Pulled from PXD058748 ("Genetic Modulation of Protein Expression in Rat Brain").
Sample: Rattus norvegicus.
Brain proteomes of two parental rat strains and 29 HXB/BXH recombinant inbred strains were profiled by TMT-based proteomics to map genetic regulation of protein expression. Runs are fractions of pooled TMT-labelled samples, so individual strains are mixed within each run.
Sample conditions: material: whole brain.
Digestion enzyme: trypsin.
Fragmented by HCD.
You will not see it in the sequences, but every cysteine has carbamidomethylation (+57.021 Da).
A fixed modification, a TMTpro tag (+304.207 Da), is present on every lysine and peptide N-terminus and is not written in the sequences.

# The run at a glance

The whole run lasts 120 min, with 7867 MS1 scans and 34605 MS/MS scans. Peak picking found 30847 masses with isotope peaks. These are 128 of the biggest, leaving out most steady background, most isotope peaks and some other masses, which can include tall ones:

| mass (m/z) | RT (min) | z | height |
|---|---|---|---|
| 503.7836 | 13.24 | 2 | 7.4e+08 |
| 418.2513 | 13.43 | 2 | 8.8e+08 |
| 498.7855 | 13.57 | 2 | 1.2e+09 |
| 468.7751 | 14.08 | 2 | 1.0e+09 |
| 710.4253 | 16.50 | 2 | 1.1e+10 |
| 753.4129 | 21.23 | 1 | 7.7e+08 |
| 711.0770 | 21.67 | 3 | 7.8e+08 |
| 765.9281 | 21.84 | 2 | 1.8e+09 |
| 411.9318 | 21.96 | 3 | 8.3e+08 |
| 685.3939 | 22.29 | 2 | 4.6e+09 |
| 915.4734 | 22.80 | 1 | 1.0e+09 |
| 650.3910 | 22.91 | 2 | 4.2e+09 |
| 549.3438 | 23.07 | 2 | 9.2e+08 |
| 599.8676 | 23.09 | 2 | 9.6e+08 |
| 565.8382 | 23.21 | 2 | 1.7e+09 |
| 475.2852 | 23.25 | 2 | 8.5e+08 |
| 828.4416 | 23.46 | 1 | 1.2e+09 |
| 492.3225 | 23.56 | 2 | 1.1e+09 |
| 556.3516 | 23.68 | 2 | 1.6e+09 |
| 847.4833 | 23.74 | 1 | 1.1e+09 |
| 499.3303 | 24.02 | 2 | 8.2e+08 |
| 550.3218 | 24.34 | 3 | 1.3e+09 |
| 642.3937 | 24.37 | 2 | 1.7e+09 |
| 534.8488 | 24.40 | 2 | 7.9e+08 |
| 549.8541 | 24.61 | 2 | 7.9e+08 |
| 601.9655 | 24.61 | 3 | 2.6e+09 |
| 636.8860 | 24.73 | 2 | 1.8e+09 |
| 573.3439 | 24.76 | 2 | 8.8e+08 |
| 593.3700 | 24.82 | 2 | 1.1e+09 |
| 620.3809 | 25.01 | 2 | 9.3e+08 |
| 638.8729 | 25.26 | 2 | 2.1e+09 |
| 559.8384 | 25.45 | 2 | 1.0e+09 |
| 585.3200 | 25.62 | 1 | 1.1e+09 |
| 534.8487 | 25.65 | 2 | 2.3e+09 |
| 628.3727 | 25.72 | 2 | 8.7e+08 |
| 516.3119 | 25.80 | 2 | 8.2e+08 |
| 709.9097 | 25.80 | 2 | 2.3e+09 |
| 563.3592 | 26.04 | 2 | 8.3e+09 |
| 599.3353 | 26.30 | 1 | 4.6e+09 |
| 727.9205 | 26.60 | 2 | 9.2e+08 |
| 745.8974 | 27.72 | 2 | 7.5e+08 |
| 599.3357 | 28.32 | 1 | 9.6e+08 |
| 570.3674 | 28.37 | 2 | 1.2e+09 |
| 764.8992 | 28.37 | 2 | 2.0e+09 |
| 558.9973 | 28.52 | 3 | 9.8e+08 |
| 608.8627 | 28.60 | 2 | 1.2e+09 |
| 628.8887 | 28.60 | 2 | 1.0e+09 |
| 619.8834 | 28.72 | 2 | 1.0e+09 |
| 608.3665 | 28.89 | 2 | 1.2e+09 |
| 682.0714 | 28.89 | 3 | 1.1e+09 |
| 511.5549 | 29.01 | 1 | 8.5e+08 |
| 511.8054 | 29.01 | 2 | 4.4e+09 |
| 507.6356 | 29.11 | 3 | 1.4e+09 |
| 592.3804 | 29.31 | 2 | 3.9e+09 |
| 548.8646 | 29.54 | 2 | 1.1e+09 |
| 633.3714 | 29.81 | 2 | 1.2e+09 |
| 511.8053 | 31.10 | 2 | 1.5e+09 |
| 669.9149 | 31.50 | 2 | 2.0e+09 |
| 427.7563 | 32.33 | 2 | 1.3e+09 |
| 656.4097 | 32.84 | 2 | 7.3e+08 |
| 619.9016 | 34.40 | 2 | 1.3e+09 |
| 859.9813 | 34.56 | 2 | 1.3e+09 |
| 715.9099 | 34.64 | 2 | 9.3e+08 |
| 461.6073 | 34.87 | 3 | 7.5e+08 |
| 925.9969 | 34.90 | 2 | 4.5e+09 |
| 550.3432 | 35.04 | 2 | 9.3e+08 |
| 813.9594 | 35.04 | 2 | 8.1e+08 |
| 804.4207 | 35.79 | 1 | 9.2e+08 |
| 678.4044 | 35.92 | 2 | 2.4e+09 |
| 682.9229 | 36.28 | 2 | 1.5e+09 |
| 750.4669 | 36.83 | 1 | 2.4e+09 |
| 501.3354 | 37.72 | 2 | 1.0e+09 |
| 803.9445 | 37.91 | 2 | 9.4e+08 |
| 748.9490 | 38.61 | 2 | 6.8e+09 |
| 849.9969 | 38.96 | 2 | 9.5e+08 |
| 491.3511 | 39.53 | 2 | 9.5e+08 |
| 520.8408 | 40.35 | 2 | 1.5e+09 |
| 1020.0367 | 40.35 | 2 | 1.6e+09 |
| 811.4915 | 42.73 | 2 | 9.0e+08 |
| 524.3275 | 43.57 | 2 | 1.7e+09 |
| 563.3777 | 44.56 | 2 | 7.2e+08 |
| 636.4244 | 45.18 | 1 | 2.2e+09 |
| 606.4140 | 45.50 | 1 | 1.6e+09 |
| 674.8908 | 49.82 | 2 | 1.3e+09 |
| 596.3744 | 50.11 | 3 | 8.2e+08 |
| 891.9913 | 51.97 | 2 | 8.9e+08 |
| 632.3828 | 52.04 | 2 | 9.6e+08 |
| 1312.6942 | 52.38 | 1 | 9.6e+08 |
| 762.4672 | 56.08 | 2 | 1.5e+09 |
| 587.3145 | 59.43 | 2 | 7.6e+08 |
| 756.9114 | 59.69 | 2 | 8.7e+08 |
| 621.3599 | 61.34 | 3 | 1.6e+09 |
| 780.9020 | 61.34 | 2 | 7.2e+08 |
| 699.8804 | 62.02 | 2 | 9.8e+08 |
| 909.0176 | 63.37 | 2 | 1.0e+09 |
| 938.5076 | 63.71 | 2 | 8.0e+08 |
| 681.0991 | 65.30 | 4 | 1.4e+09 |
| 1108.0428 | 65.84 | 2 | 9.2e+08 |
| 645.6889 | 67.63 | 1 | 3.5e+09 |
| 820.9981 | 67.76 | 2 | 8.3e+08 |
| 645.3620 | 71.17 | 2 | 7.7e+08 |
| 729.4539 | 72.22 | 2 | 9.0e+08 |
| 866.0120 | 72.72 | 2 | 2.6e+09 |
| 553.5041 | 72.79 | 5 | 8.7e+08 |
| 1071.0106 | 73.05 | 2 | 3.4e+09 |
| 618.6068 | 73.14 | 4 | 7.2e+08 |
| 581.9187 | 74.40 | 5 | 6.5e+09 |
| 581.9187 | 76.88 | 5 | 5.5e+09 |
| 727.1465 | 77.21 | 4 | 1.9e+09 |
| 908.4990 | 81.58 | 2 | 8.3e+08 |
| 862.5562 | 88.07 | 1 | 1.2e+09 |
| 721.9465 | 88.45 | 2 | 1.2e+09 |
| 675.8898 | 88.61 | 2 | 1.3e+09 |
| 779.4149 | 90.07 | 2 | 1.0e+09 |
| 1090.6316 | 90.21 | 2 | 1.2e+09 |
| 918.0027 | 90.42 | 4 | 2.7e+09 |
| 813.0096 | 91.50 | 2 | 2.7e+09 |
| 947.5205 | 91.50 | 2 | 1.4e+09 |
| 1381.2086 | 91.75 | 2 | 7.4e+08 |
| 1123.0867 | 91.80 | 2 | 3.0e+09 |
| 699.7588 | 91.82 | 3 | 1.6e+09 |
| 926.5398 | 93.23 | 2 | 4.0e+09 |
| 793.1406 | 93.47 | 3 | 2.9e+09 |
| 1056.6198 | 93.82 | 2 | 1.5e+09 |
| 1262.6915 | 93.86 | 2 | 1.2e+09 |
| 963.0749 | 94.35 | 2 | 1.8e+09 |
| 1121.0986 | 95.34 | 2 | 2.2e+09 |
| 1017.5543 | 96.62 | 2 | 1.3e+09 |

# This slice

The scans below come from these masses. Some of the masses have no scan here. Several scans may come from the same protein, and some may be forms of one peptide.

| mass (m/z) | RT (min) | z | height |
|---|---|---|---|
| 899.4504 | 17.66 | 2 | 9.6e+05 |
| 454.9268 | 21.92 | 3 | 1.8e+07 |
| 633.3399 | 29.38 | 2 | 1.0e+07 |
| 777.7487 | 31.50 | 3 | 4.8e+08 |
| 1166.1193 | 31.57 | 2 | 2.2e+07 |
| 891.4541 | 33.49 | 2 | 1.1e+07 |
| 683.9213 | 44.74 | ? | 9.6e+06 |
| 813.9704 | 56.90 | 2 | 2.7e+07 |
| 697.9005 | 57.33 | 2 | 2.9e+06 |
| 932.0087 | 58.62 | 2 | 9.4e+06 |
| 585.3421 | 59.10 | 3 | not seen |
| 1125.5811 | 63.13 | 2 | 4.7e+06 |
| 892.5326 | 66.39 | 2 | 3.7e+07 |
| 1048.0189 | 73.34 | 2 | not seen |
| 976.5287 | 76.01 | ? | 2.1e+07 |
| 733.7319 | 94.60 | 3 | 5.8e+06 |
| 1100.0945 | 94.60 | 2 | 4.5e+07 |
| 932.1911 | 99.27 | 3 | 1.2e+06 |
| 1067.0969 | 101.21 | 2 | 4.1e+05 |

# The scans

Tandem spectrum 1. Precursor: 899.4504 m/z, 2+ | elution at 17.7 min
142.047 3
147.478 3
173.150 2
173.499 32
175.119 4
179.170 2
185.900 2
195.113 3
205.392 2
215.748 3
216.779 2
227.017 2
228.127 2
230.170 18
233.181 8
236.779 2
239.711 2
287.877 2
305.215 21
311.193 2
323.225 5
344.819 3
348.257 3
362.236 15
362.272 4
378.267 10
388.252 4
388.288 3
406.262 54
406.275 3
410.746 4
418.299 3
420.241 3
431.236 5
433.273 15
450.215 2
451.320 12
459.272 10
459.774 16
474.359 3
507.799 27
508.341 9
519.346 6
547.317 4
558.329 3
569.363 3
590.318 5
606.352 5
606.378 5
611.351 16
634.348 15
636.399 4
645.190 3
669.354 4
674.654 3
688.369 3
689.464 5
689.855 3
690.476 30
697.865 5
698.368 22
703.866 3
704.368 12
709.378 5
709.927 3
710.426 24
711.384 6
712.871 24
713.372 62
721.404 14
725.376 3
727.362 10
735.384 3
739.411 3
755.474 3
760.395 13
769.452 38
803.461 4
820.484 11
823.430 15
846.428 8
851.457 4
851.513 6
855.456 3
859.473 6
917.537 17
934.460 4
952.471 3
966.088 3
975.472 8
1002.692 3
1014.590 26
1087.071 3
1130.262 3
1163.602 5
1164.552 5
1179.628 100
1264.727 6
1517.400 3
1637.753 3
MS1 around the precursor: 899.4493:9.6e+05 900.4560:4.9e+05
Interpretation: QGGSPDEPDCK
Confidence: 90%
Peak assignments: 305.215 -> intact tag | 433.273 -> b1+ | 451.320 -> y1+ | 547.317 -> b3+ | 606.352 -> a4+ | 611.351 -> y2+ | 634.348 -> b4+ | 823.430 -> y4+ | 846.428 -> b6+ | 934.460 -> y5-H2O+ | 952.471 -> y5+ | 975.472 -> b7+ | 1164.552 -> y7+

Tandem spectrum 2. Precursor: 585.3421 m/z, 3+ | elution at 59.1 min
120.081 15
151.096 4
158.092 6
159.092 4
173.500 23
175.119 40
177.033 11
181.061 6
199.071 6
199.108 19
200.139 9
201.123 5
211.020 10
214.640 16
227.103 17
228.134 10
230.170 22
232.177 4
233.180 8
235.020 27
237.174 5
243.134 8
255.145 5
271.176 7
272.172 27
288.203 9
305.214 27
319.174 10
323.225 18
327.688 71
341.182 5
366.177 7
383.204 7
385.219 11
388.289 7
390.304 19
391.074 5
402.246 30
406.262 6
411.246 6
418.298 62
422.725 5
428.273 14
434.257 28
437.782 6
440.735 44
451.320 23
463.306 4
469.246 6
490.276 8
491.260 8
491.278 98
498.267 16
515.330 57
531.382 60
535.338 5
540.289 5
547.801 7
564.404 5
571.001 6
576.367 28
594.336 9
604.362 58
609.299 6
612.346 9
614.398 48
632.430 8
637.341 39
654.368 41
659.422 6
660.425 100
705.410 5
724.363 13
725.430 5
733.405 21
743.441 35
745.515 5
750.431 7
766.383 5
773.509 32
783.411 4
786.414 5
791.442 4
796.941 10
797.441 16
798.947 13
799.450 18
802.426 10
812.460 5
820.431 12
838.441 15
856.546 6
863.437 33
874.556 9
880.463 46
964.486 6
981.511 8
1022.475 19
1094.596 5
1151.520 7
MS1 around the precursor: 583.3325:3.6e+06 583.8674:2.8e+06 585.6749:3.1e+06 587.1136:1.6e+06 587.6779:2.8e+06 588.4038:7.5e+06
Interpretation: ILELTPEPERPR
Confidence: 99%
Peak assignments: 158.092 -> y1-NH3+ | 175.119 -> y1+ | 199.108 -> internal-TP | 214.640 -> y3++ | 227.103 -> internal-PE | 243.134 -> internal-LE | 255.145 -> y2-NH3+ | 272.172 -> y2+ | 305.214 -> intact tag | 319.174 -> y5-NH3++ | 327.688 -> y5++ | 383.204 -> y6-H2O++ | 390.304 -> a1+ | 411.246 -> y3-NH3+ | 418.298 -> b1+ | 428.273 -> y3+ | 440.735 -> y7++ | 491.260 -> y8++ | 531.382 -> b2+ | 540.289 -> y4-NH3+ | 547.801 -> y9++ | 609.299 -> internal-PEPER | 632.430 -> a3+ | 637.341 -> y5-NH3+ | 654.368 -> y5+ | 660.425 -> b3+ | 745.515 -> a4+ | 766.383 -> y6-NH3+ | 773.509 -> b4+ | 783.411 -> y6+ | 856.546 -> b5-H2O+ | 863.437 -> y7-NH3+ | 874.556 -> b5+ | 880.463 -> y7+ | 964.486 -> y8-NH3+ | 981.511 -> y8+ | 1094.596 -> y9+

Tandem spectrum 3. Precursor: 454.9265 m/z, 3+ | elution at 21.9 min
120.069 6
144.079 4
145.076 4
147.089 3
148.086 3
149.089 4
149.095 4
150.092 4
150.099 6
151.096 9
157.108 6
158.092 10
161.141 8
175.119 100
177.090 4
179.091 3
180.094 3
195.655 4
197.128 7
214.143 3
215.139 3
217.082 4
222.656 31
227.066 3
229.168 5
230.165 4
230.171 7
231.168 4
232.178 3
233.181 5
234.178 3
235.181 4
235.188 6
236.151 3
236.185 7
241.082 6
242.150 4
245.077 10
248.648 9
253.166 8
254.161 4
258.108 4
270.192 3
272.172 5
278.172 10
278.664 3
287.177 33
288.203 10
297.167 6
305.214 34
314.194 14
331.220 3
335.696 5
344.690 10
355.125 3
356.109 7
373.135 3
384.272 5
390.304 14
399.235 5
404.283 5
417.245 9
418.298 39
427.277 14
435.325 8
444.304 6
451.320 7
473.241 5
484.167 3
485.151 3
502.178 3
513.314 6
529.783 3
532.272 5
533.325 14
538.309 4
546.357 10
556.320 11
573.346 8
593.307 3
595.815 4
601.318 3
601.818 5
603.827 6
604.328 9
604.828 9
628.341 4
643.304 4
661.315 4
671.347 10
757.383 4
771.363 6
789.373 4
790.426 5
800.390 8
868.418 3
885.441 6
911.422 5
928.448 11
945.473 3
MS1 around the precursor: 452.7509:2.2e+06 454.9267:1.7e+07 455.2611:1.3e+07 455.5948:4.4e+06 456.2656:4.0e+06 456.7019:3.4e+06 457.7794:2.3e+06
Interpretation: LQEDEIRR
Confidence: 99%
Peak assignments: 157.108 -> y1-H2O+ | 158.092 -> y1-NH3+ | 175.119 -> y1+ | 214.143 -> y3-NH3++ | 217.082 -> internal-ED-CO | 222.656 -> y3++ | 227.066 -> internal-ED-H2O | 245.077 -> internal-ED | 258.108 -> internal-QE | 270.192 -> internal-IR | 278.172 -> y4-H2O++ | 278.664 -> y4-NH3++ | 287.177 -> y4++ | 305.214 -> intact tag | 314.194 -> y2-NH3+ | 331.220 -> y2+ | 344.690 -> y5++ | 355.125 -> internal-QED-H2O | 373.135 -> internal-QED | 390.304 -> a1+ | 399.235 -> internal-EIR | 418.298 -> b1+ | 427.277 -> y3-NH3+ | 444.304 -> y3+ | 473.241 -> y7++ | 502.178 -> internal-QEDE | 546.357 -> b2+ | 556.320 -> y4-NH3+ | 573.346 -> y4+ | 671.347 -> y5-NH3+ | 790.426 -> b4+ | 800.390 -> y6-NH3+ | 928.448 -> y7-NH3+ | 945.473 -> y7+

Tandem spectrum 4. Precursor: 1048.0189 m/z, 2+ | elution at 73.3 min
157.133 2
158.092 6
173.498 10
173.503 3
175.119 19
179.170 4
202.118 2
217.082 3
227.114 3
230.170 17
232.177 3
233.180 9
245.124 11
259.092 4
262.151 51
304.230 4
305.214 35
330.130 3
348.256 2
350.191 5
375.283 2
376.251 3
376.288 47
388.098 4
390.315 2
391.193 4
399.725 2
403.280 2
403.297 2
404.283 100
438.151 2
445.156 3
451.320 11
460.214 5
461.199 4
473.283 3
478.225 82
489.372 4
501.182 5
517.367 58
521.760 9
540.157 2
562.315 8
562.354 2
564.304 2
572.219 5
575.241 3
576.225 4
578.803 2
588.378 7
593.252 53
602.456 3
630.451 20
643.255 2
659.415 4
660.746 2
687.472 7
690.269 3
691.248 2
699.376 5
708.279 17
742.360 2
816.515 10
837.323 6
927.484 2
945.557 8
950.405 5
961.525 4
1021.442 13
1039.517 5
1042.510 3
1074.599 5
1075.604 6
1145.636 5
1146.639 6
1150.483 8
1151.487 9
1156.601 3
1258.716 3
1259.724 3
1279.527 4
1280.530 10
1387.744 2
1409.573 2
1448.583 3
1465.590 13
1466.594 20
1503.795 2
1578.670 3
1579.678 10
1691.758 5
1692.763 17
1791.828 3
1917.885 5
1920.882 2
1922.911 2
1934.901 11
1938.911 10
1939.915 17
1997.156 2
Interpretation: VLLGEEEALEDDSESR
Confidence: 99%
Peak assignments: 158.092 -> y1-NH3+ | 175.119 -> y1+ | 217.082 -> internal-SE | 245.124 -> y2-NH3+ | 259.092 -> internal-EE | 262.151 -> y2+ | 305.214 -> intact tag | 330.130 -> internal-EEA | 376.288 -> a1+ | 391.193 -> y3+ | 404.283 -> b1+ | 445.156 -> internal-GEEE | 460.214 -> y4-H2O+ | 461.199 -> y4-NH3+ | 478.225 -> y4+ | 489.372 -> a2+ | 517.367 -> b2+ | 575.241 -> y5-H2O+ | 576.225 -> y5-NH3+ | 593.252 -> y5+ | 602.456 -> a3+ | 630.451 -> b3+ | 687.472 -> b4+ | 690.269 -> y6-H2O+ | 691.248 -> y6-NH3+ | 708.279 -> y6+ | 816.515 -> b5+ | 837.323 -> y7+ | 945.557 -> b6+ | 950.405 -> y8+ | 1021.442 -> y9+ | 1039.517 -> prec-NH3++ | 1074.599 -> b7+ | 1075.604 -> b7+ isotope | 1145.636 -> b8+ | 1146.639 -> b8+ isotope | 1150.483 -> y10+ | 1151.487 -> y10+ isotope | 1258.716 -> b9+ | 1259.724 -> b9+ isotope | 1279.527 -> y11+ | 1465.590 -> y13+ | 1466.594 -> y13+ isotope | 1578.670 -> y14+ | 1691.758 -> y15+

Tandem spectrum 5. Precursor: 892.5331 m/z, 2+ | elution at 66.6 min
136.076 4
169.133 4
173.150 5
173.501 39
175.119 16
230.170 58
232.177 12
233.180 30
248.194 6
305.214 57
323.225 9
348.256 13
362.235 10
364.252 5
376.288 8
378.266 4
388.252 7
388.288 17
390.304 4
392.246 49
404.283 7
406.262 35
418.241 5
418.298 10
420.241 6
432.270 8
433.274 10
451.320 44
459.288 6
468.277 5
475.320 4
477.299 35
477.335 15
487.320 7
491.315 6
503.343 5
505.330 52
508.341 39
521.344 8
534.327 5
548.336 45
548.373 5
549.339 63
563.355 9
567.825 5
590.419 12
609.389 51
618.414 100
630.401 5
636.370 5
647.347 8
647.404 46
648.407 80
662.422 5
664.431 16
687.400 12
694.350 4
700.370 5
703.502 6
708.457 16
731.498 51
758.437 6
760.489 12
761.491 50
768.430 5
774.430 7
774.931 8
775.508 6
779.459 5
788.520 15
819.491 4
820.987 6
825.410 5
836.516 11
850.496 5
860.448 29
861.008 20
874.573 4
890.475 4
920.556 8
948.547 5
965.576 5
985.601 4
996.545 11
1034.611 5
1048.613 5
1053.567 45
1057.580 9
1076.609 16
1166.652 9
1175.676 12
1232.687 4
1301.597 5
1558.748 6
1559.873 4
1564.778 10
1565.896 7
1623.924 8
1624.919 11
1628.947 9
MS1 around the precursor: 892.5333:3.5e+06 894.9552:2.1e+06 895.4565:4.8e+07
Interpretation: SLLIGCQVTGK
Confidence: 99%
Peak assignments: 305.214 -> intact tag | 364.252 -> a1+ | 392.246 -> b1+ | 451.320 -> y1+ | 477.335 -> a2+ | 487.320 -> b2-H2O+ | 491.315 -> y2-NH3+ | 505.330 -> b2+ | 508.341 -> y2+ | 590.419 -> a3+ | 609.389 -> y3+ | 618.414 -> b3+ | 703.502 -> a4+ | 708.457 -> y4+ | 731.498 -> b4+ | 788.520 -> b5+ | 819.491 -> y5-NH3+ | 836.516 -> y5+ | 920.556 -> a6+ | 948.547 -> b6+ | 996.545 -> y6+ | 1048.613 -> a7+ | 1053.567 -> y7+ | 1076.609 -> b7+ | 1166.652 -> y8+ | 1175.676 -> b8+

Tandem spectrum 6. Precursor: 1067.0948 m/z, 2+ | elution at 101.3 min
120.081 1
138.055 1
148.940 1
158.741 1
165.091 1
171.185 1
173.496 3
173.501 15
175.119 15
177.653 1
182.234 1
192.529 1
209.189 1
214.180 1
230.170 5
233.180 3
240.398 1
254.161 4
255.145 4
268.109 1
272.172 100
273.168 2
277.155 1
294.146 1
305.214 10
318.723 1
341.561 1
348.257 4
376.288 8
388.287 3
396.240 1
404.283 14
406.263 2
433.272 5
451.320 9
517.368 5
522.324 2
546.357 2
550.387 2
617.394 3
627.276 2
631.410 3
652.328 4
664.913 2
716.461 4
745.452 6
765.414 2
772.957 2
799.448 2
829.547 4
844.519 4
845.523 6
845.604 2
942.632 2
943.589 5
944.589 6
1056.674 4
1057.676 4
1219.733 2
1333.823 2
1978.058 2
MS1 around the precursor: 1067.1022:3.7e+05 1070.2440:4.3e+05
Interpretation: VLNNVVIYLLGDEDPR
Confidence: 99%
Peak assignments: 175.119 -> y1+ | 254.161 -> y2-H2O+ | 255.145 -> y2-NH3+ | 272.172 -> y2+ | 277.155 -> internal-IY | 305.214 -> intact tag | 376.288 -> a1+ | 404.283 -> b1+ | 517.368 -> b2+ | 631.410 -> b3+ | 745.452 -> b4+ | 844.519 -> b5+ | 943.589 -> b6+ | 1056.674 -> b7+ | 1057.676 -> b7+ isotope | 1219.733 -> b8+

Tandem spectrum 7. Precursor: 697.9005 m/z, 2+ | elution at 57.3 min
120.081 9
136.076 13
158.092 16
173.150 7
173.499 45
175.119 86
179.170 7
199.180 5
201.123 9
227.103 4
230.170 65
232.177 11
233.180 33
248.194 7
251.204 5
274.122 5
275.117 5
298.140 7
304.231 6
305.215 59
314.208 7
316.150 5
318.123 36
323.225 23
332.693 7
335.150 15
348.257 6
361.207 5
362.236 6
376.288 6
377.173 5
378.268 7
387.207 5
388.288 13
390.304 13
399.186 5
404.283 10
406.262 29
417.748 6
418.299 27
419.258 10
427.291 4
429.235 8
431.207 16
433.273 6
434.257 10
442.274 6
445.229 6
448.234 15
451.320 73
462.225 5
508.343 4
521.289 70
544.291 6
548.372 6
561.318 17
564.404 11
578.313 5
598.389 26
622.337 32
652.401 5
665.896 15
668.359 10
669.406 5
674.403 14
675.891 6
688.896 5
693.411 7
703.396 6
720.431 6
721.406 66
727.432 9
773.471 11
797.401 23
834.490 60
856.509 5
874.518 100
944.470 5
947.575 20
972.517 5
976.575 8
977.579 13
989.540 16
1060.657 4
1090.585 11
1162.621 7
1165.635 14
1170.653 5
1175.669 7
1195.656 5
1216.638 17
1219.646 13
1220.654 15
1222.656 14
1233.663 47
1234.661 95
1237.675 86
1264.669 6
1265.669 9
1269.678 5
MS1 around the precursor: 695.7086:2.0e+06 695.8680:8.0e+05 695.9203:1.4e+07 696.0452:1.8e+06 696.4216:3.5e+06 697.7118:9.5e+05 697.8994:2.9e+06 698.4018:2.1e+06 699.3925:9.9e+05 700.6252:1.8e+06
Interpretation: TDTVIILCR
Confidence: 99%
Peak assignments: 158.092 -> y1-NH3+ | 175.119 -> y1+ | 298.140 -> internal-DTV-H2O | 305.215 -> intact tag | 314.208 -> internal-TVI | 316.150 -> internal-DTV | 318.123 -> y2-NH3+ | 335.150 -> y2+ | 378.268 -> a1+ | 387.207 -> internal-ILC | 406.262 -> b1+ | 427.291 -> internal-TVII | 429.235 -> internal-DTVI | 431.207 -> y3-NH3+ | 448.234 -> y3+ | 521.289 -> b2+ | 544.291 -> y4-NH3+ | 561.318 -> y4+ | 622.337 -> b3+ | 674.403 -> y5+ | 688.896 -> prec-H2O++ | 693.411 -> a4+ | 703.396 -> b4-H2O+ | 721.406 -> b4+ | 773.471 -> y6+ | 834.490 -> b5+ | 856.509 -> y7-H2O+ | 874.518 -> y7+ | 947.575 -> b6+ | 972.517 -> y8-NH3+ | 989.540 -> y8+ | 1060.657 -> b7+

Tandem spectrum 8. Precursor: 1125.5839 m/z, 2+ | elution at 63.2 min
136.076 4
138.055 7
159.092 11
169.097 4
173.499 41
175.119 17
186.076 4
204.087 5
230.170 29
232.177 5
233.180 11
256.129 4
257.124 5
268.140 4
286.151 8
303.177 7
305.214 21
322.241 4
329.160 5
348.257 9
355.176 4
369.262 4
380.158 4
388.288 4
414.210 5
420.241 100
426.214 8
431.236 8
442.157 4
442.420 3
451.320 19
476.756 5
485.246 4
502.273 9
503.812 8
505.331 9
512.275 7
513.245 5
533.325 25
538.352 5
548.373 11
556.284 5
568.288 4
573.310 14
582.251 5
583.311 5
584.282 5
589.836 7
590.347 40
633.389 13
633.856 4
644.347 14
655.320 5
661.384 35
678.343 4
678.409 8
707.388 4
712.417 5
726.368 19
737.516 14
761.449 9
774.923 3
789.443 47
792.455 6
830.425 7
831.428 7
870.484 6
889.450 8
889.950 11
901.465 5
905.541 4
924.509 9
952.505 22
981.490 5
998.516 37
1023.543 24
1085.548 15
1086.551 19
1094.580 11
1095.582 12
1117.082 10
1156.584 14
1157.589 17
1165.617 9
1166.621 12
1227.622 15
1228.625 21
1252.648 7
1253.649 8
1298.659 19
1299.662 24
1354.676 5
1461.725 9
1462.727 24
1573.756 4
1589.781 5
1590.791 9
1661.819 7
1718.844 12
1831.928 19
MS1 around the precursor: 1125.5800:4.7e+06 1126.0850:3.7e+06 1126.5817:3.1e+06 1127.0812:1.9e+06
Interpretation: DLGAQYAAASPAWAAAQQR
Confidence: 99%
Peak assignments: 136.076 -> Imm-Y | 159.092 -> Imm-W | 169.097 -> internal-PA | 175.119 -> y1+ | 256.129 -> internal-ASP | 257.124 -> internal-QQ | 286.151 -> y2-NH3+ | 303.177 -> y2+ | 305.214 -> intact tag | 329.160 -> internal-AWA | 355.176 -> internal-PAW | 414.210 -> y3-NH3+ | 420.241 -> b1+ | 426.214 -> internal-PAWA | 431.236 -> y3+ | 485.246 -> y4-NH3+ | 502.273 -> y4+ | 505.331 -> a2+ | 533.325 -> b2+ | 556.284 -> y5-NH3+ | 568.288 -> internal-PAWAAA | 573.310 -> y5+ | 590.347 -> b3+ | 633.389 -> a4+ | 644.347 -> y6+ | 661.384 -> b4+ | 761.449 -> a5+ | 789.443 -> b5+ | 830.425 -> y7+ | 831.428 -> y7+ isotope | 901.465 -> y8+ | 924.509 -> a6+ | 952.505 -> b6+ | 981.490 -> y9-NH3+ | 998.516 -> y9+ | 1023.543 -> b7+ | 1085.548 -> y10+ | 1086.551 -> y10+ isotope | 1094.580 -> b8+ | 1095.582 -> b8+ isotope | 1156.584 -> y11+ | 1157.589 -> y11+ isotope | 1165.617 -> b9+ | 1166.621 -> b9+ isotope | 1227.622 -> y12+ | 1228.625 -> y12+ isotope | 1252.648 -> b10+ | 1253.649 -> b10+ isotope | 1298.659 -> y13+ | 1299.662 -> y13+ isotope | 1461.725 -> y14+ | 1589.781 -> y15+ | 1590.791 -> y15+ isotope

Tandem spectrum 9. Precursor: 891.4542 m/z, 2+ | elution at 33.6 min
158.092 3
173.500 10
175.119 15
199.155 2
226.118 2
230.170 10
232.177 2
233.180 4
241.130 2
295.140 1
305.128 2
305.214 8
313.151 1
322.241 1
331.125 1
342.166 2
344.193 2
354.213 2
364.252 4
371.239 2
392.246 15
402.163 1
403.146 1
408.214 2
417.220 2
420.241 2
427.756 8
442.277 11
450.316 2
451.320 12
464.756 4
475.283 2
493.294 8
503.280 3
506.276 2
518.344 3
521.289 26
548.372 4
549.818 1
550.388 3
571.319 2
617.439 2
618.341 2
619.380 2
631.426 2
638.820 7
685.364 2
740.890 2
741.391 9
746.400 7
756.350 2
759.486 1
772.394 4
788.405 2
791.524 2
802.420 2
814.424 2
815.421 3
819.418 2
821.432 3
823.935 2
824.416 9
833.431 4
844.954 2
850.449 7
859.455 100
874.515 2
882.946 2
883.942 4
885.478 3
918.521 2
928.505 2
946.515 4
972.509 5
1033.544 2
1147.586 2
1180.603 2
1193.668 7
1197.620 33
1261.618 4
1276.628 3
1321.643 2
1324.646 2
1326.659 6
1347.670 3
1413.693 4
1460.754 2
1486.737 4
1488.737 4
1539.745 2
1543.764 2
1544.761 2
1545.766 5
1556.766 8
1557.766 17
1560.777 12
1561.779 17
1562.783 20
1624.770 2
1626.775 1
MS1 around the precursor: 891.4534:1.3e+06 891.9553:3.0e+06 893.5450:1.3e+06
Interpretation: SEPQSLSNEALM(+15.99)R
Confidence: 99%
Peak assignments: 158.092 -> y1-NH3+ | 175.119 -> y1+ | 295.140 -> internal-PQS-H2O | 305.128 -> y2-NH3+ | 305.214 -> intact tag | 313.151 -> internal-PQS | 331.125 -> internal-SNE | 364.252 -> a1+ | 371.239 -> y3-CH4SO+ | 392.246 -> b1+ | 402.163 -> internal-SNEA | 442.277 -> y4-CH4SO+ | 493.294 -> a2+ | 503.280 -> b2-H2O+ | 506.276 -> y4+ | 521.289 -> b2+ | 571.319 -> y5-CH4SO+ | 618.341 -> b3+ | 685.364 -> y6-CH4SO+ | 746.400 -> b4+ | 772.394 -> y7-CH4SO+ | 815.421 -> b5-H2O+ | 833.431 -> b5+ | 859.455 -> prec-CH4SO++ | 882.946 -> prec-NH3++ | 885.478 -> y8-CH4SO+ | 918.521 -> a6+ | 928.505 -> b6-H2O+ | 946.515 -> b6+ | 972.509 -> y9-CH4SO+ | 1033.544 -> b7+ | 1147.586 -> b8+ | 1197.620 -> y11-CH4SO+ | 1261.618 -> y11+ | 1276.628 -> b9+ | 1326.659 -> y12-CH4SO+ | 1347.670 -> b10+ | 1460.754 -> b11+

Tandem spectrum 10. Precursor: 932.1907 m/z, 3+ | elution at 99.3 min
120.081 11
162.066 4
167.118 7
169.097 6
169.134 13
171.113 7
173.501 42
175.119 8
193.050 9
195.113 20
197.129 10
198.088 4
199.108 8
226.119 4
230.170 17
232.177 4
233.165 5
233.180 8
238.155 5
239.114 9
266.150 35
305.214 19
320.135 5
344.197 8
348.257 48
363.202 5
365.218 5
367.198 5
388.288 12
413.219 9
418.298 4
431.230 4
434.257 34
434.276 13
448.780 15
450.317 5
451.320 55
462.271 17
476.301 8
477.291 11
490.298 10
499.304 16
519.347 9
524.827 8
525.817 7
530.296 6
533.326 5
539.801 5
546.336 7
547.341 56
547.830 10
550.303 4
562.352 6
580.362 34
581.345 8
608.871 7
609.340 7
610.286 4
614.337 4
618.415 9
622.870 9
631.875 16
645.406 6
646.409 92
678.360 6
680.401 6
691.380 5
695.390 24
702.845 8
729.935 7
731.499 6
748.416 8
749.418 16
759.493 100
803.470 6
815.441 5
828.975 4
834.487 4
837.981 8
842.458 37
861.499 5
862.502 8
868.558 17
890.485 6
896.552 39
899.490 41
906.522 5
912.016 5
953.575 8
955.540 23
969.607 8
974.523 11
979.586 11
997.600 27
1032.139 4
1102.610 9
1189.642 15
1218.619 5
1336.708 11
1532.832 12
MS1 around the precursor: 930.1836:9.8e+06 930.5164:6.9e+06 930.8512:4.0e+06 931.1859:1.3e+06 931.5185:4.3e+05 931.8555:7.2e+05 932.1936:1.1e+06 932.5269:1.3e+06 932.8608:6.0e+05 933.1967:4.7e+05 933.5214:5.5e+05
Interpretation: ELVLHTPPAPVFSFLFDEK
Confidence: 99%
Peak assignments: 120.081 -> Imm-F | 167.118 -> internal-PP-CO | 169.097 -> internal-PA | 169.134 -> internal-PV-CO | 171.113 -> internal-TP-CO | 195.113 -> internal-PP | 197.129 -> internal-PV | 199.108 -> internal-TP | 239.114 -> internal-HT | 266.150 -> internal-PPA | 305.214 -> intact tag | 344.197 -> internal-PVF | 363.202 -> internal-PPAP | 365.218 -> internal-PAPV | 367.198 -> internal-TPPA | 413.219 -> y4-NH3++ | 431.230 -> internal-PVFS | 434.257 -> b1+ | 448.780 -> b5++ | 451.320 -> y1+ | 462.271 -> internal-PPAPV | 490.298 -> b6-H2O++ | 499.304 -> b6++ | 519.347 -> a2+ | 547.341 -> b2+ | 547.830 -> b7++ | 562.352 -> y2-H2O+ | 580.362 -> y2+ | 609.340 -> internal-PPAPVF | 618.415 -> a3+ | 622.870 -> b9-H2O++ | 631.875 -> b9++ | 646.409 -> b3+ | 678.360 -> y3-NH3+ | 680.401 -> b10++ | 691.380 -> internal-PVFSFL | 695.390 -> y3+ | 729.935 -> b11++ | 731.499 -> a4+ | 759.493 -> b4+ | 803.470 -> b12++ | 837.981 -> b13-H2O++ | 842.458 -> y4+ | 868.558 -> a5+ | 890.485 -> y13-H2O++ | 896.552 -> b5+ | 899.490 -> y13++ | 955.540 -> y5+ | 969.607 -> a6+ | 979.586 -> b6-H2O+ | 997.600 -> b6+ | 1102.610 -> y6+ | 1189.642 -> y7+ | 1336.708 -> y8+ | 1532.832 -> y10+

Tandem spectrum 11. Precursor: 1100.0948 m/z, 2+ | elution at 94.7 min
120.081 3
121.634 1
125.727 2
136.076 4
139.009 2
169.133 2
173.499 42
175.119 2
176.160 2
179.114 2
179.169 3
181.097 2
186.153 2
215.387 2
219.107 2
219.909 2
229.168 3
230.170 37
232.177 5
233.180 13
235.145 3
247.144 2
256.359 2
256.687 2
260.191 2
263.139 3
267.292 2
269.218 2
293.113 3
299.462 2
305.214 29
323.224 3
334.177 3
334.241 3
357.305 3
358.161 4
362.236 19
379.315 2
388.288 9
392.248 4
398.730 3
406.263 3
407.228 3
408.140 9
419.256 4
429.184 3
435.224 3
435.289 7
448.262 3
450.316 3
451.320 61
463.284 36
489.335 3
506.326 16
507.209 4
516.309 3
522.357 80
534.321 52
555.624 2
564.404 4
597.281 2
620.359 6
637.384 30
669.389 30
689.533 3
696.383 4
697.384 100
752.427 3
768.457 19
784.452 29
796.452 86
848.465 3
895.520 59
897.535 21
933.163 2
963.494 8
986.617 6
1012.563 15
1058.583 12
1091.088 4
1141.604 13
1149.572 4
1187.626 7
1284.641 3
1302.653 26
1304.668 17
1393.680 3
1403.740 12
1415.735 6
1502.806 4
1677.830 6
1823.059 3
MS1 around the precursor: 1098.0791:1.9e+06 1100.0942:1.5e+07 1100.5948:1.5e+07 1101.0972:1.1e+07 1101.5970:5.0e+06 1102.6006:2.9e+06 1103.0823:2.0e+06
Interpretation: GTAYVVYEDIFDAK
Confidence: 99%
Peak assignments: 120.081 -> Imm-F | 136.076 -> Imm-Y | 235.145 -> internal-YV-CO | 263.139 -> internal-YV | 293.113 -> internal-YE | 305.214 -> intact tag | 334.177 -> internal-AYV | 334.241 -> a1+ | 358.161 -> internal-EDI | 362.236 -> b1+ | 408.140 -> internal-YED | 435.224 -> internal-TAYV | 435.289 -> a2+ | 451.320 -> y1+ | 463.284 -> b2+ | 506.326 -> a3+ | 507.209 -> internal-VYED | 516.309 -> b3-H2O+ | 522.357 -> y2+ | 534.321 -> b3+ | 620.359 -> y3-NH3+ | 637.384 -> y3+ | 669.389 -> a4+ | 697.384 -> b4+ | 768.457 -> a5+ | 784.452 -> y4+ | 796.452 -> b5+ | 895.520 -> b6+ | 897.535 -> y5+ | 1012.563 -> y6+ | 1058.583 -> b7+ | 1091.088 -> prec-H2O++ | 1141.604 -> y7+ | 1187.626 -> b8+ | 1284.641 -> b9-H2O+ | 1302.653 -> b9+ | 1304.668 -> y8+ | 1403.740 -> y9+ | 1415.735 -> b10+ | 1502.806 -> y10+ | 1677.830 -> b12+

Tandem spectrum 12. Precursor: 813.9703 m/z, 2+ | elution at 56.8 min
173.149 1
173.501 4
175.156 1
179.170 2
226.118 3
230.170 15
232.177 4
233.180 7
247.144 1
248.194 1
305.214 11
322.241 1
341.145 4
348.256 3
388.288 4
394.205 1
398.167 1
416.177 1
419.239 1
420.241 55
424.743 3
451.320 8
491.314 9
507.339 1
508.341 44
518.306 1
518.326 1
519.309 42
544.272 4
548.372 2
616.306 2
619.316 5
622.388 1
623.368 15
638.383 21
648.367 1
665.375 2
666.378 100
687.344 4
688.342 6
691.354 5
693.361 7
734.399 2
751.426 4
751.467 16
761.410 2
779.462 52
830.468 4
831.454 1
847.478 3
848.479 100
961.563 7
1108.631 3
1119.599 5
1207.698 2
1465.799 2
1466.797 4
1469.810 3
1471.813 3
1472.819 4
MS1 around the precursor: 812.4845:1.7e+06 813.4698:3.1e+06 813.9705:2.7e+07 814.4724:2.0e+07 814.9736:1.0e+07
Interpretation: DVFIPQDGK
Confidence: 99%
Peak assignments: 226.118 -> internal-PQ | 247.144 -> internal-VF | 305.214 -> intact tag | 341.145 -> internal-PQD | 398.167 -> internal-PQDG | 420.241 -> b1+ | 424.743 -> y5++ | 451.320 -> y1+ | 491.314 -> a2+ | 508.341 -> y2+ | 519.309 -> b2+ | 623.368 -> y3+ | 638.383 -> a3+ | 648.367 -> b3-H2O+ | 666.378 -> b3+ | 734.399 -> y4-NH3+ | 751.426 -> y4+ | 751.467 -> a4+ | 779.462 -> b4+ | 830.468 -> y5-H2O+ | 831.454 -> y5-NH3+ | 848.479 -> y5+ | 961.563 -> y6+ | 1108.631 -> y7+ | 1119.599 -> b7+ | 1207.698 -> y8+

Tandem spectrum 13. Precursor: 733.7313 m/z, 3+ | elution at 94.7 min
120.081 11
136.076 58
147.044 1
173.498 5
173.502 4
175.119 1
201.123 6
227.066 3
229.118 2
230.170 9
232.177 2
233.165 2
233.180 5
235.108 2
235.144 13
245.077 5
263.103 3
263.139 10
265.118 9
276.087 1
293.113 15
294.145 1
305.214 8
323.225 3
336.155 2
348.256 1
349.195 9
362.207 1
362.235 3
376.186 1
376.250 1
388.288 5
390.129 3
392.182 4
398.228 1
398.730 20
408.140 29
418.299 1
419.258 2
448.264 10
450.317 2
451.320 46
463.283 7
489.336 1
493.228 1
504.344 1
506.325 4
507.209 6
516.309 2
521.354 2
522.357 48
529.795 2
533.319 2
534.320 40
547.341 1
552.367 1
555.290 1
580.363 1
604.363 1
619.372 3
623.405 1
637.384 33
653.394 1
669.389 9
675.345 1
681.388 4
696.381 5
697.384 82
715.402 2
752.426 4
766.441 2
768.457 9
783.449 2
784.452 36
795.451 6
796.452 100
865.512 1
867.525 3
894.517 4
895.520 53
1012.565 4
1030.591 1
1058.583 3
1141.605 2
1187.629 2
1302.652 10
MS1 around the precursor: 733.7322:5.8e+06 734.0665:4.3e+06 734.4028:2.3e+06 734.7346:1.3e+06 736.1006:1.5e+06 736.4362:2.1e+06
Same neutral mass as scan 11, at another charge and at about the same time. Shared peaks include scan 11's b8+, b9+, y1+, y2+, y3+, y4+, y6+ and y7+.
Interpretation: GTAYVVYEDIFDAK
Confidence: 99%
Peak assignments: 120.081 -> Imm-F | 136.076 -> Imm-Y | 201.123 -> internal-DI-CO | 227.066 -> internal-ED-H2O | 229.118 -> internal-DI | 235.108 -> internal-AY | 235.144 -> internal-YV-CO | 245.077 -> internal-ED | 263.103 -> internal-FD | 263.139 -> internal-YV | 265.118 -> internal-YE-CO | 293.113 -> internal-YE | 305.214 -> intact tag | 336.155 -> internal-TAY | 362.207 -> internal-YVV | 362.235 -> b1+ | 376.186 -> internal-DIF | 390.129 -> internal-YED-H2O | 392.182 -> internal-VYE | 408.140 -> internal-YED | 451.320 -> y1+ | 463.283 -> b2+ | 504.344 -> y2-H2O+ | 506.325 -> a3+ | 507.209 -> internal-VYED | 516.309 -> b3-H2O+ | 522.357 -> y2+ | 534.320 -> b3+ | 619.372 -> y3-H2O+ | 637.384 -> y3+ | 669.389 -> a4+ | 697.384 -> b4+ | 766.441 -> y4-H2O+ | 768.457 -> a5+ | 784.452 -> y4+ | 796.452 -> b5+ | 867.525 -> a6+ | 895.520 -> b6+ | 1012.565 -> y6+ | 1030.591 -> a7+ | 1058.583 -> b7+ | 1141.605 -> y7+ | 1187.629 -> b8+ | 1302.652 -> b9+

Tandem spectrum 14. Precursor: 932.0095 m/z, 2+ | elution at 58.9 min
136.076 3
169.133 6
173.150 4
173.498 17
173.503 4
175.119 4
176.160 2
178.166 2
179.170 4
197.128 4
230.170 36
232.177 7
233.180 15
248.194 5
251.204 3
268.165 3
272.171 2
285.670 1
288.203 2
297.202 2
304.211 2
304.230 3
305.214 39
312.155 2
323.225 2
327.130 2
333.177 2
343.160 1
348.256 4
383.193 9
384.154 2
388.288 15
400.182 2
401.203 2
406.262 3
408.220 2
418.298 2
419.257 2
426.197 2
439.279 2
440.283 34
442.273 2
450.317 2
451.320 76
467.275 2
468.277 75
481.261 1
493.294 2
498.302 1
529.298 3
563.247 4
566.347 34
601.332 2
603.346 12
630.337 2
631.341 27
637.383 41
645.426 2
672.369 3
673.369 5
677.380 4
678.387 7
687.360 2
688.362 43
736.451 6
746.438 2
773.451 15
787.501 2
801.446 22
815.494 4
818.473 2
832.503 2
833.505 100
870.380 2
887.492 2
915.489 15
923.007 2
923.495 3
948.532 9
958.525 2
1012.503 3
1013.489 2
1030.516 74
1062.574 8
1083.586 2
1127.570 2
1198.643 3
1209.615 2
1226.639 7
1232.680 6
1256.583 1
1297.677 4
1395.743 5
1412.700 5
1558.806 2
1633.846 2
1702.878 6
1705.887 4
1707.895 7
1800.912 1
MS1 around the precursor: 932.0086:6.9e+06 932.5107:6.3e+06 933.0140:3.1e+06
Interpretation: YYGINDPVADK
Confidence: 99%
Peak assignments: 136.076 -> Imm-Y | 169.133 -> internal-PV-CO | 197.128 -> internal-PV | 268.165 -> internal-PVA | 305.214 -> intact tag | 312.155 -> internal-DPV | 327.130 -> internal-NDP | 343.160 -> internal-IND | 383.193 -> internal-DPVA | 400.182 -> internal-GIND | 426.197 -> internal-NDPV | 440.283 -> a1+ | 451.320 -> y1+ | 468.277 -> b1+ | 566.347 -> y2+ | 603.346 -> a2+ | 631.341 -> b2+ | 637.383 -> y3+ | 688.362 -> b3+ | 736.451 -> y4+ | 773.451 -> a4+ | 801.446 -> b4+ | 815.494 -> y5-H2O+ | 833.505 -> y5+ | 887.492 -> a5+ | 915.489 -> b5+ | 923.007 -> prec-H2O++ | 923.495 -> prec-NH3++ | 948.532 -> y6+ | 1012.503 -> b6-H2O+ | 1013.489 -> b6-NH3+ | 1030.516 -> b6+ | 1062.574 -> y7+ | 1127.570 -> b7+ | 1198.643 -> a8+ | 1209.615 -> b8-NH3+ | 1226.639 -> b8+ | 1232.680 -> y9+ | 1297.677 -> b9+ | 1395.743 -> y10+ | 1412.700 -> b10+

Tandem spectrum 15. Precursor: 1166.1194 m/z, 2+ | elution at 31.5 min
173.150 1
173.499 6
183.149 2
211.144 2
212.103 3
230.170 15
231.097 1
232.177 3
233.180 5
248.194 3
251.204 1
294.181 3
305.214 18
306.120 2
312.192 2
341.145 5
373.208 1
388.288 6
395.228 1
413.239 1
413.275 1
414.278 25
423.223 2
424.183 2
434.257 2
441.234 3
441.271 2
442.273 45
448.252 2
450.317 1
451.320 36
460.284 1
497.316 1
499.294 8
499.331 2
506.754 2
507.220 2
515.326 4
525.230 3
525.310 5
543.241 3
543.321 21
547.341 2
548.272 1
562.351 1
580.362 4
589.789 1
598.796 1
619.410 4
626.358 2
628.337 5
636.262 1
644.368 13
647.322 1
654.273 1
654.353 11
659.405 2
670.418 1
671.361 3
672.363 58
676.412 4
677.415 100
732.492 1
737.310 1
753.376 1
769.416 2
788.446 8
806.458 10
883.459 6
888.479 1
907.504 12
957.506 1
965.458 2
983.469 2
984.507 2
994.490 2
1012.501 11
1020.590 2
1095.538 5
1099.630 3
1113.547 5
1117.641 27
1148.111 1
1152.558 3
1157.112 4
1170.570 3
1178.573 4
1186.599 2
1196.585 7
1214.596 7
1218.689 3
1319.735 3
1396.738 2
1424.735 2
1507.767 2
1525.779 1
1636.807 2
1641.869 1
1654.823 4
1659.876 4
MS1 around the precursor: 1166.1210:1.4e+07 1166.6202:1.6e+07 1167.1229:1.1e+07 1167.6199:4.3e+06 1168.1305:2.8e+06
Interpretation: HTEPNETTPLTEPEK
Confidence: 99%
Peak assignments: 183.149 -> internal-PL-CO | 211.144 -> internal-PL | 212.103 -> internal-PN | 231.097 -> internal-TE | 294.181 -> internal-TPL-H2O | 305.214 -> intact tag | 312.192 -> internal-TPL | 341.145 -> internal-EPN | 413.239 -> internal-TTPL | 414.278 -> a1+ | 441.234 -> internal-PLTE | 442.273 -> b1+ | 451.320 -> y1+ | 515.326 -> a2+ | 525.310 -> b2-H2O+ | 543.241 -> internal-PNETT | 543.321 -> b2+ | 548.272 -> b7-H2O++ | 562.351 -> y2-H2O+ | 580.362 -> y2+ | 598.796 -> b8-H2O++ | 644.368 -> a3+ | 647.322 -> b9-H2O++ | 654.353 -> b3-H2O+ | 659.405 -> y3-H2O+ | 672.363 -> b3+ | 677.415 -> y3+ | 769.416 -> b4+ | 788.446 -> y4-H2O+ | 806.458 -> y4+ | 883.459 -> b5+ | 907.504 -> y5+ | 984.507 -> a6+ | 994.490 -> b6-H2O+ | 1012.501 -> b6+ | 1020.590 -> y6+ | 1095.538 -> b7-H2O+ | 1099.630 -> y7-H2O+ | 1113.547 -> b7+ | 1117.641 -> y7+ | 1157.112 -> prec-H2O++ | 1186.599 -> a8+ | 1196.585 -> b8-H2O+ | 1214.596 -> b8+ | 1218.689 -> y8+ | 1319.735 -> y9+ | 1396.738 -> a10+ | 1424.735 -> b10+ | 1507.767 -> b11-H2O+ | 1525.779 -> b11+ | 1636.807 -> b12-H2O+ | 1641.869 -> y12-H2O+ | 1654.823 -> b12+ | 1659.876 -> y12+

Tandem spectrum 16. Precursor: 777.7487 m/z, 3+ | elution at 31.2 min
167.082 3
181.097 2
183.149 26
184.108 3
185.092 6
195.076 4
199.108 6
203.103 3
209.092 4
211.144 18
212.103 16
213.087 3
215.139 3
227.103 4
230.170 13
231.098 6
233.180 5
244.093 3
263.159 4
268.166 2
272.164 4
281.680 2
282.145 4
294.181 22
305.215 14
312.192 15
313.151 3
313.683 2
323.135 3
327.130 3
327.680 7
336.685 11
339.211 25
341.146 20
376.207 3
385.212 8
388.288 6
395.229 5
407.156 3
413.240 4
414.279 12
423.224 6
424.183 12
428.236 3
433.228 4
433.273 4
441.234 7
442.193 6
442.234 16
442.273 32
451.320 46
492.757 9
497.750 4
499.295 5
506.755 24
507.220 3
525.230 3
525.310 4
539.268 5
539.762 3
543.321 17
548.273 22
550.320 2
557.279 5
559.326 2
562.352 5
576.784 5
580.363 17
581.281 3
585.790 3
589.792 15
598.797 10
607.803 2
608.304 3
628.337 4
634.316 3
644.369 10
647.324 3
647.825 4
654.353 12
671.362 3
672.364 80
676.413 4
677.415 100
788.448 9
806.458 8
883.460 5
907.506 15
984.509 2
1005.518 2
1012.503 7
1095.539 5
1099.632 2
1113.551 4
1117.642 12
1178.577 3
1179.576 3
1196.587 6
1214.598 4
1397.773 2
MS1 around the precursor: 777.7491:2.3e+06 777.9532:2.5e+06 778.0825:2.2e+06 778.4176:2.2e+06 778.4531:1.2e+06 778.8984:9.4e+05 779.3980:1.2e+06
Same neutral mass as scan 15, at another charge and at about the same time. Shared peaks include that scan's b7+, b8+, y1+, y2+, y3+, y4+, y5+ and y7+.
Interpretation: HTEPNETTPLTEPEK
Confidence: 99%
Peak assignments: 181.097 -> internal-TP-H2O | 183.149 -> internal-PL-CO | 184.108 -> internal-PN-CO | 185.092 -> internal-TT-H2O | 199.108 -> internal-TP | 203.103 -> internal-TT | 209.092 -> internal-EP-H2O | 211.144 -> internal-PL | 212.103 -> internal-PN | 213.087 -> internal-TE-H2O | 215.139 -> internal-LT | 227.103 -> internal-EP | 231.098 -> internal-TE | 244.093 -> internal-NE | 263.159 -> b2-H2O++ | 272.164 -> b2++ | 281.680 -> y2-H2O++ | 294.181 -> internal-TPL-H2O | 305.215 -> intact tag | 312.192 -> internal-TPL | 323.135 -> internal-EPN-H2O | 327.680 -> b3-H2O++ | 336.685 -> b3++ | 339.211 -> y3++ | 341.146 -> internal-EPN | 376.207 -> b4-H2O++ | 385.212 -> b4++ | 413.240 -> internal-TTPL | 414.279 -> a1+ | 433.228 -> b5-H2O++ | 441.234 -> internal-PLTE | 442.193 -> internal-TEPN | 442.234 -> b5++ | 442.273 -> b1+ | 451.320 -> y1+ | 497.750 -> b6-H2O++ | 506.755 -> b6++ | 525.310 -> b2-H2O+ | 543.321 -> b2+ | 548.273 -> b7-H2O++ | 550.320 -> y7-H2O++ | 557.279 -> b7++ | 559.326 -> y7++ | 562.352 -> y2-H2O+ | 580.363 -> y2+ | 598.797 -> b8-H2O++ | 607.803 -> b8++ | 608.304 -> b8++ isotope | 644.369 -> a3+ | 647.324 -> b9-H2O++ | 647.825 -> b9-H2O++ isotope | 654.353 -> b3-H2O+ | 672.364 -> b3+ | 677.415 -> y3+ | 788.448 -> y4-H2O+ | 806.458 -> y4+ | 883.460 -> b5+ | 907.506 -> y5+ | 984.509 -> a6+ | 1012.503 -> b6+ | 1095.539 -> b7-H2O+ | 1099.632 -> y7-H2O+ | 1113.551 -> b7+ | 1117.642 -> y7+ | 1196.587 -> b8-H2O+ | 1214.598 -> b8+

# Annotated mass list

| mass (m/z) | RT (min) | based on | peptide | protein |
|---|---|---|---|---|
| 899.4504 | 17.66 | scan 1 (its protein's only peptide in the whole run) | QGGSPDEPDCK | Akap8l (rests on one peptide) |
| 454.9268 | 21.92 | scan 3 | LQEDEIRR | Ubxn1 |
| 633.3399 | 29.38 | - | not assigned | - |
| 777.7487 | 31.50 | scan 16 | HTEPNETTPLTEPEK | Ncam1 |
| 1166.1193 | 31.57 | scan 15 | HTEPNETTPLTEPEK | Ncam1 |
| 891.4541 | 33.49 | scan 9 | SEPQSLSNEALM(+15.99)R | Diablol1 |
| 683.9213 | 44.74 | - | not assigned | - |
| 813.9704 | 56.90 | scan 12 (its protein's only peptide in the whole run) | DVFIPQDGK | Cars1 (rests on one peptide) |
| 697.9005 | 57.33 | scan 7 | TDTVIILCR | Cacybp |
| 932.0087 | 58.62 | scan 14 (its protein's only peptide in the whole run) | YYGINDPVADK | Rbm22 (rests on one peptide) |
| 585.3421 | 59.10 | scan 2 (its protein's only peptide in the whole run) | ILELTPEPERPR | Cdk13 (rests on one peptide) |
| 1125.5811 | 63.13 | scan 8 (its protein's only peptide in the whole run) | DLGAQYAAASPAWAAAQQR | Arid1b (rests on one peptide) |
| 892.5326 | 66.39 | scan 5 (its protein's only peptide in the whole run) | SLLIGCQVTGK | Kcnj10 (rests on one peptide) |
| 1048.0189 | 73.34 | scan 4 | VLLGEEEALEDDSESR | Htt |
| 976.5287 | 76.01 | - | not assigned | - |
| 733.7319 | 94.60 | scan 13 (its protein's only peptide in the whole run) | GTAYVVYEDIFDAK | Sf3b6 (rests on one peptide) |
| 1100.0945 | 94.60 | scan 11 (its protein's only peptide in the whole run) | GTAYVVYEDIFDAK | Sf3b6 (rests on one peptide) |
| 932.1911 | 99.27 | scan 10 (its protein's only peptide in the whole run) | ELVLHTPPAPVFSFLFDEK | Trim36 (rests on one peptide) |
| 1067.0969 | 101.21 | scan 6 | VLNNVVIYLLGDEDPR | Htt |

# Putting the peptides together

- Scans 4 and 6: 2 peptides of Huntingtin (Htt, P51111). These scans cover residues 413-428 and 878-893 of its 3110 residues.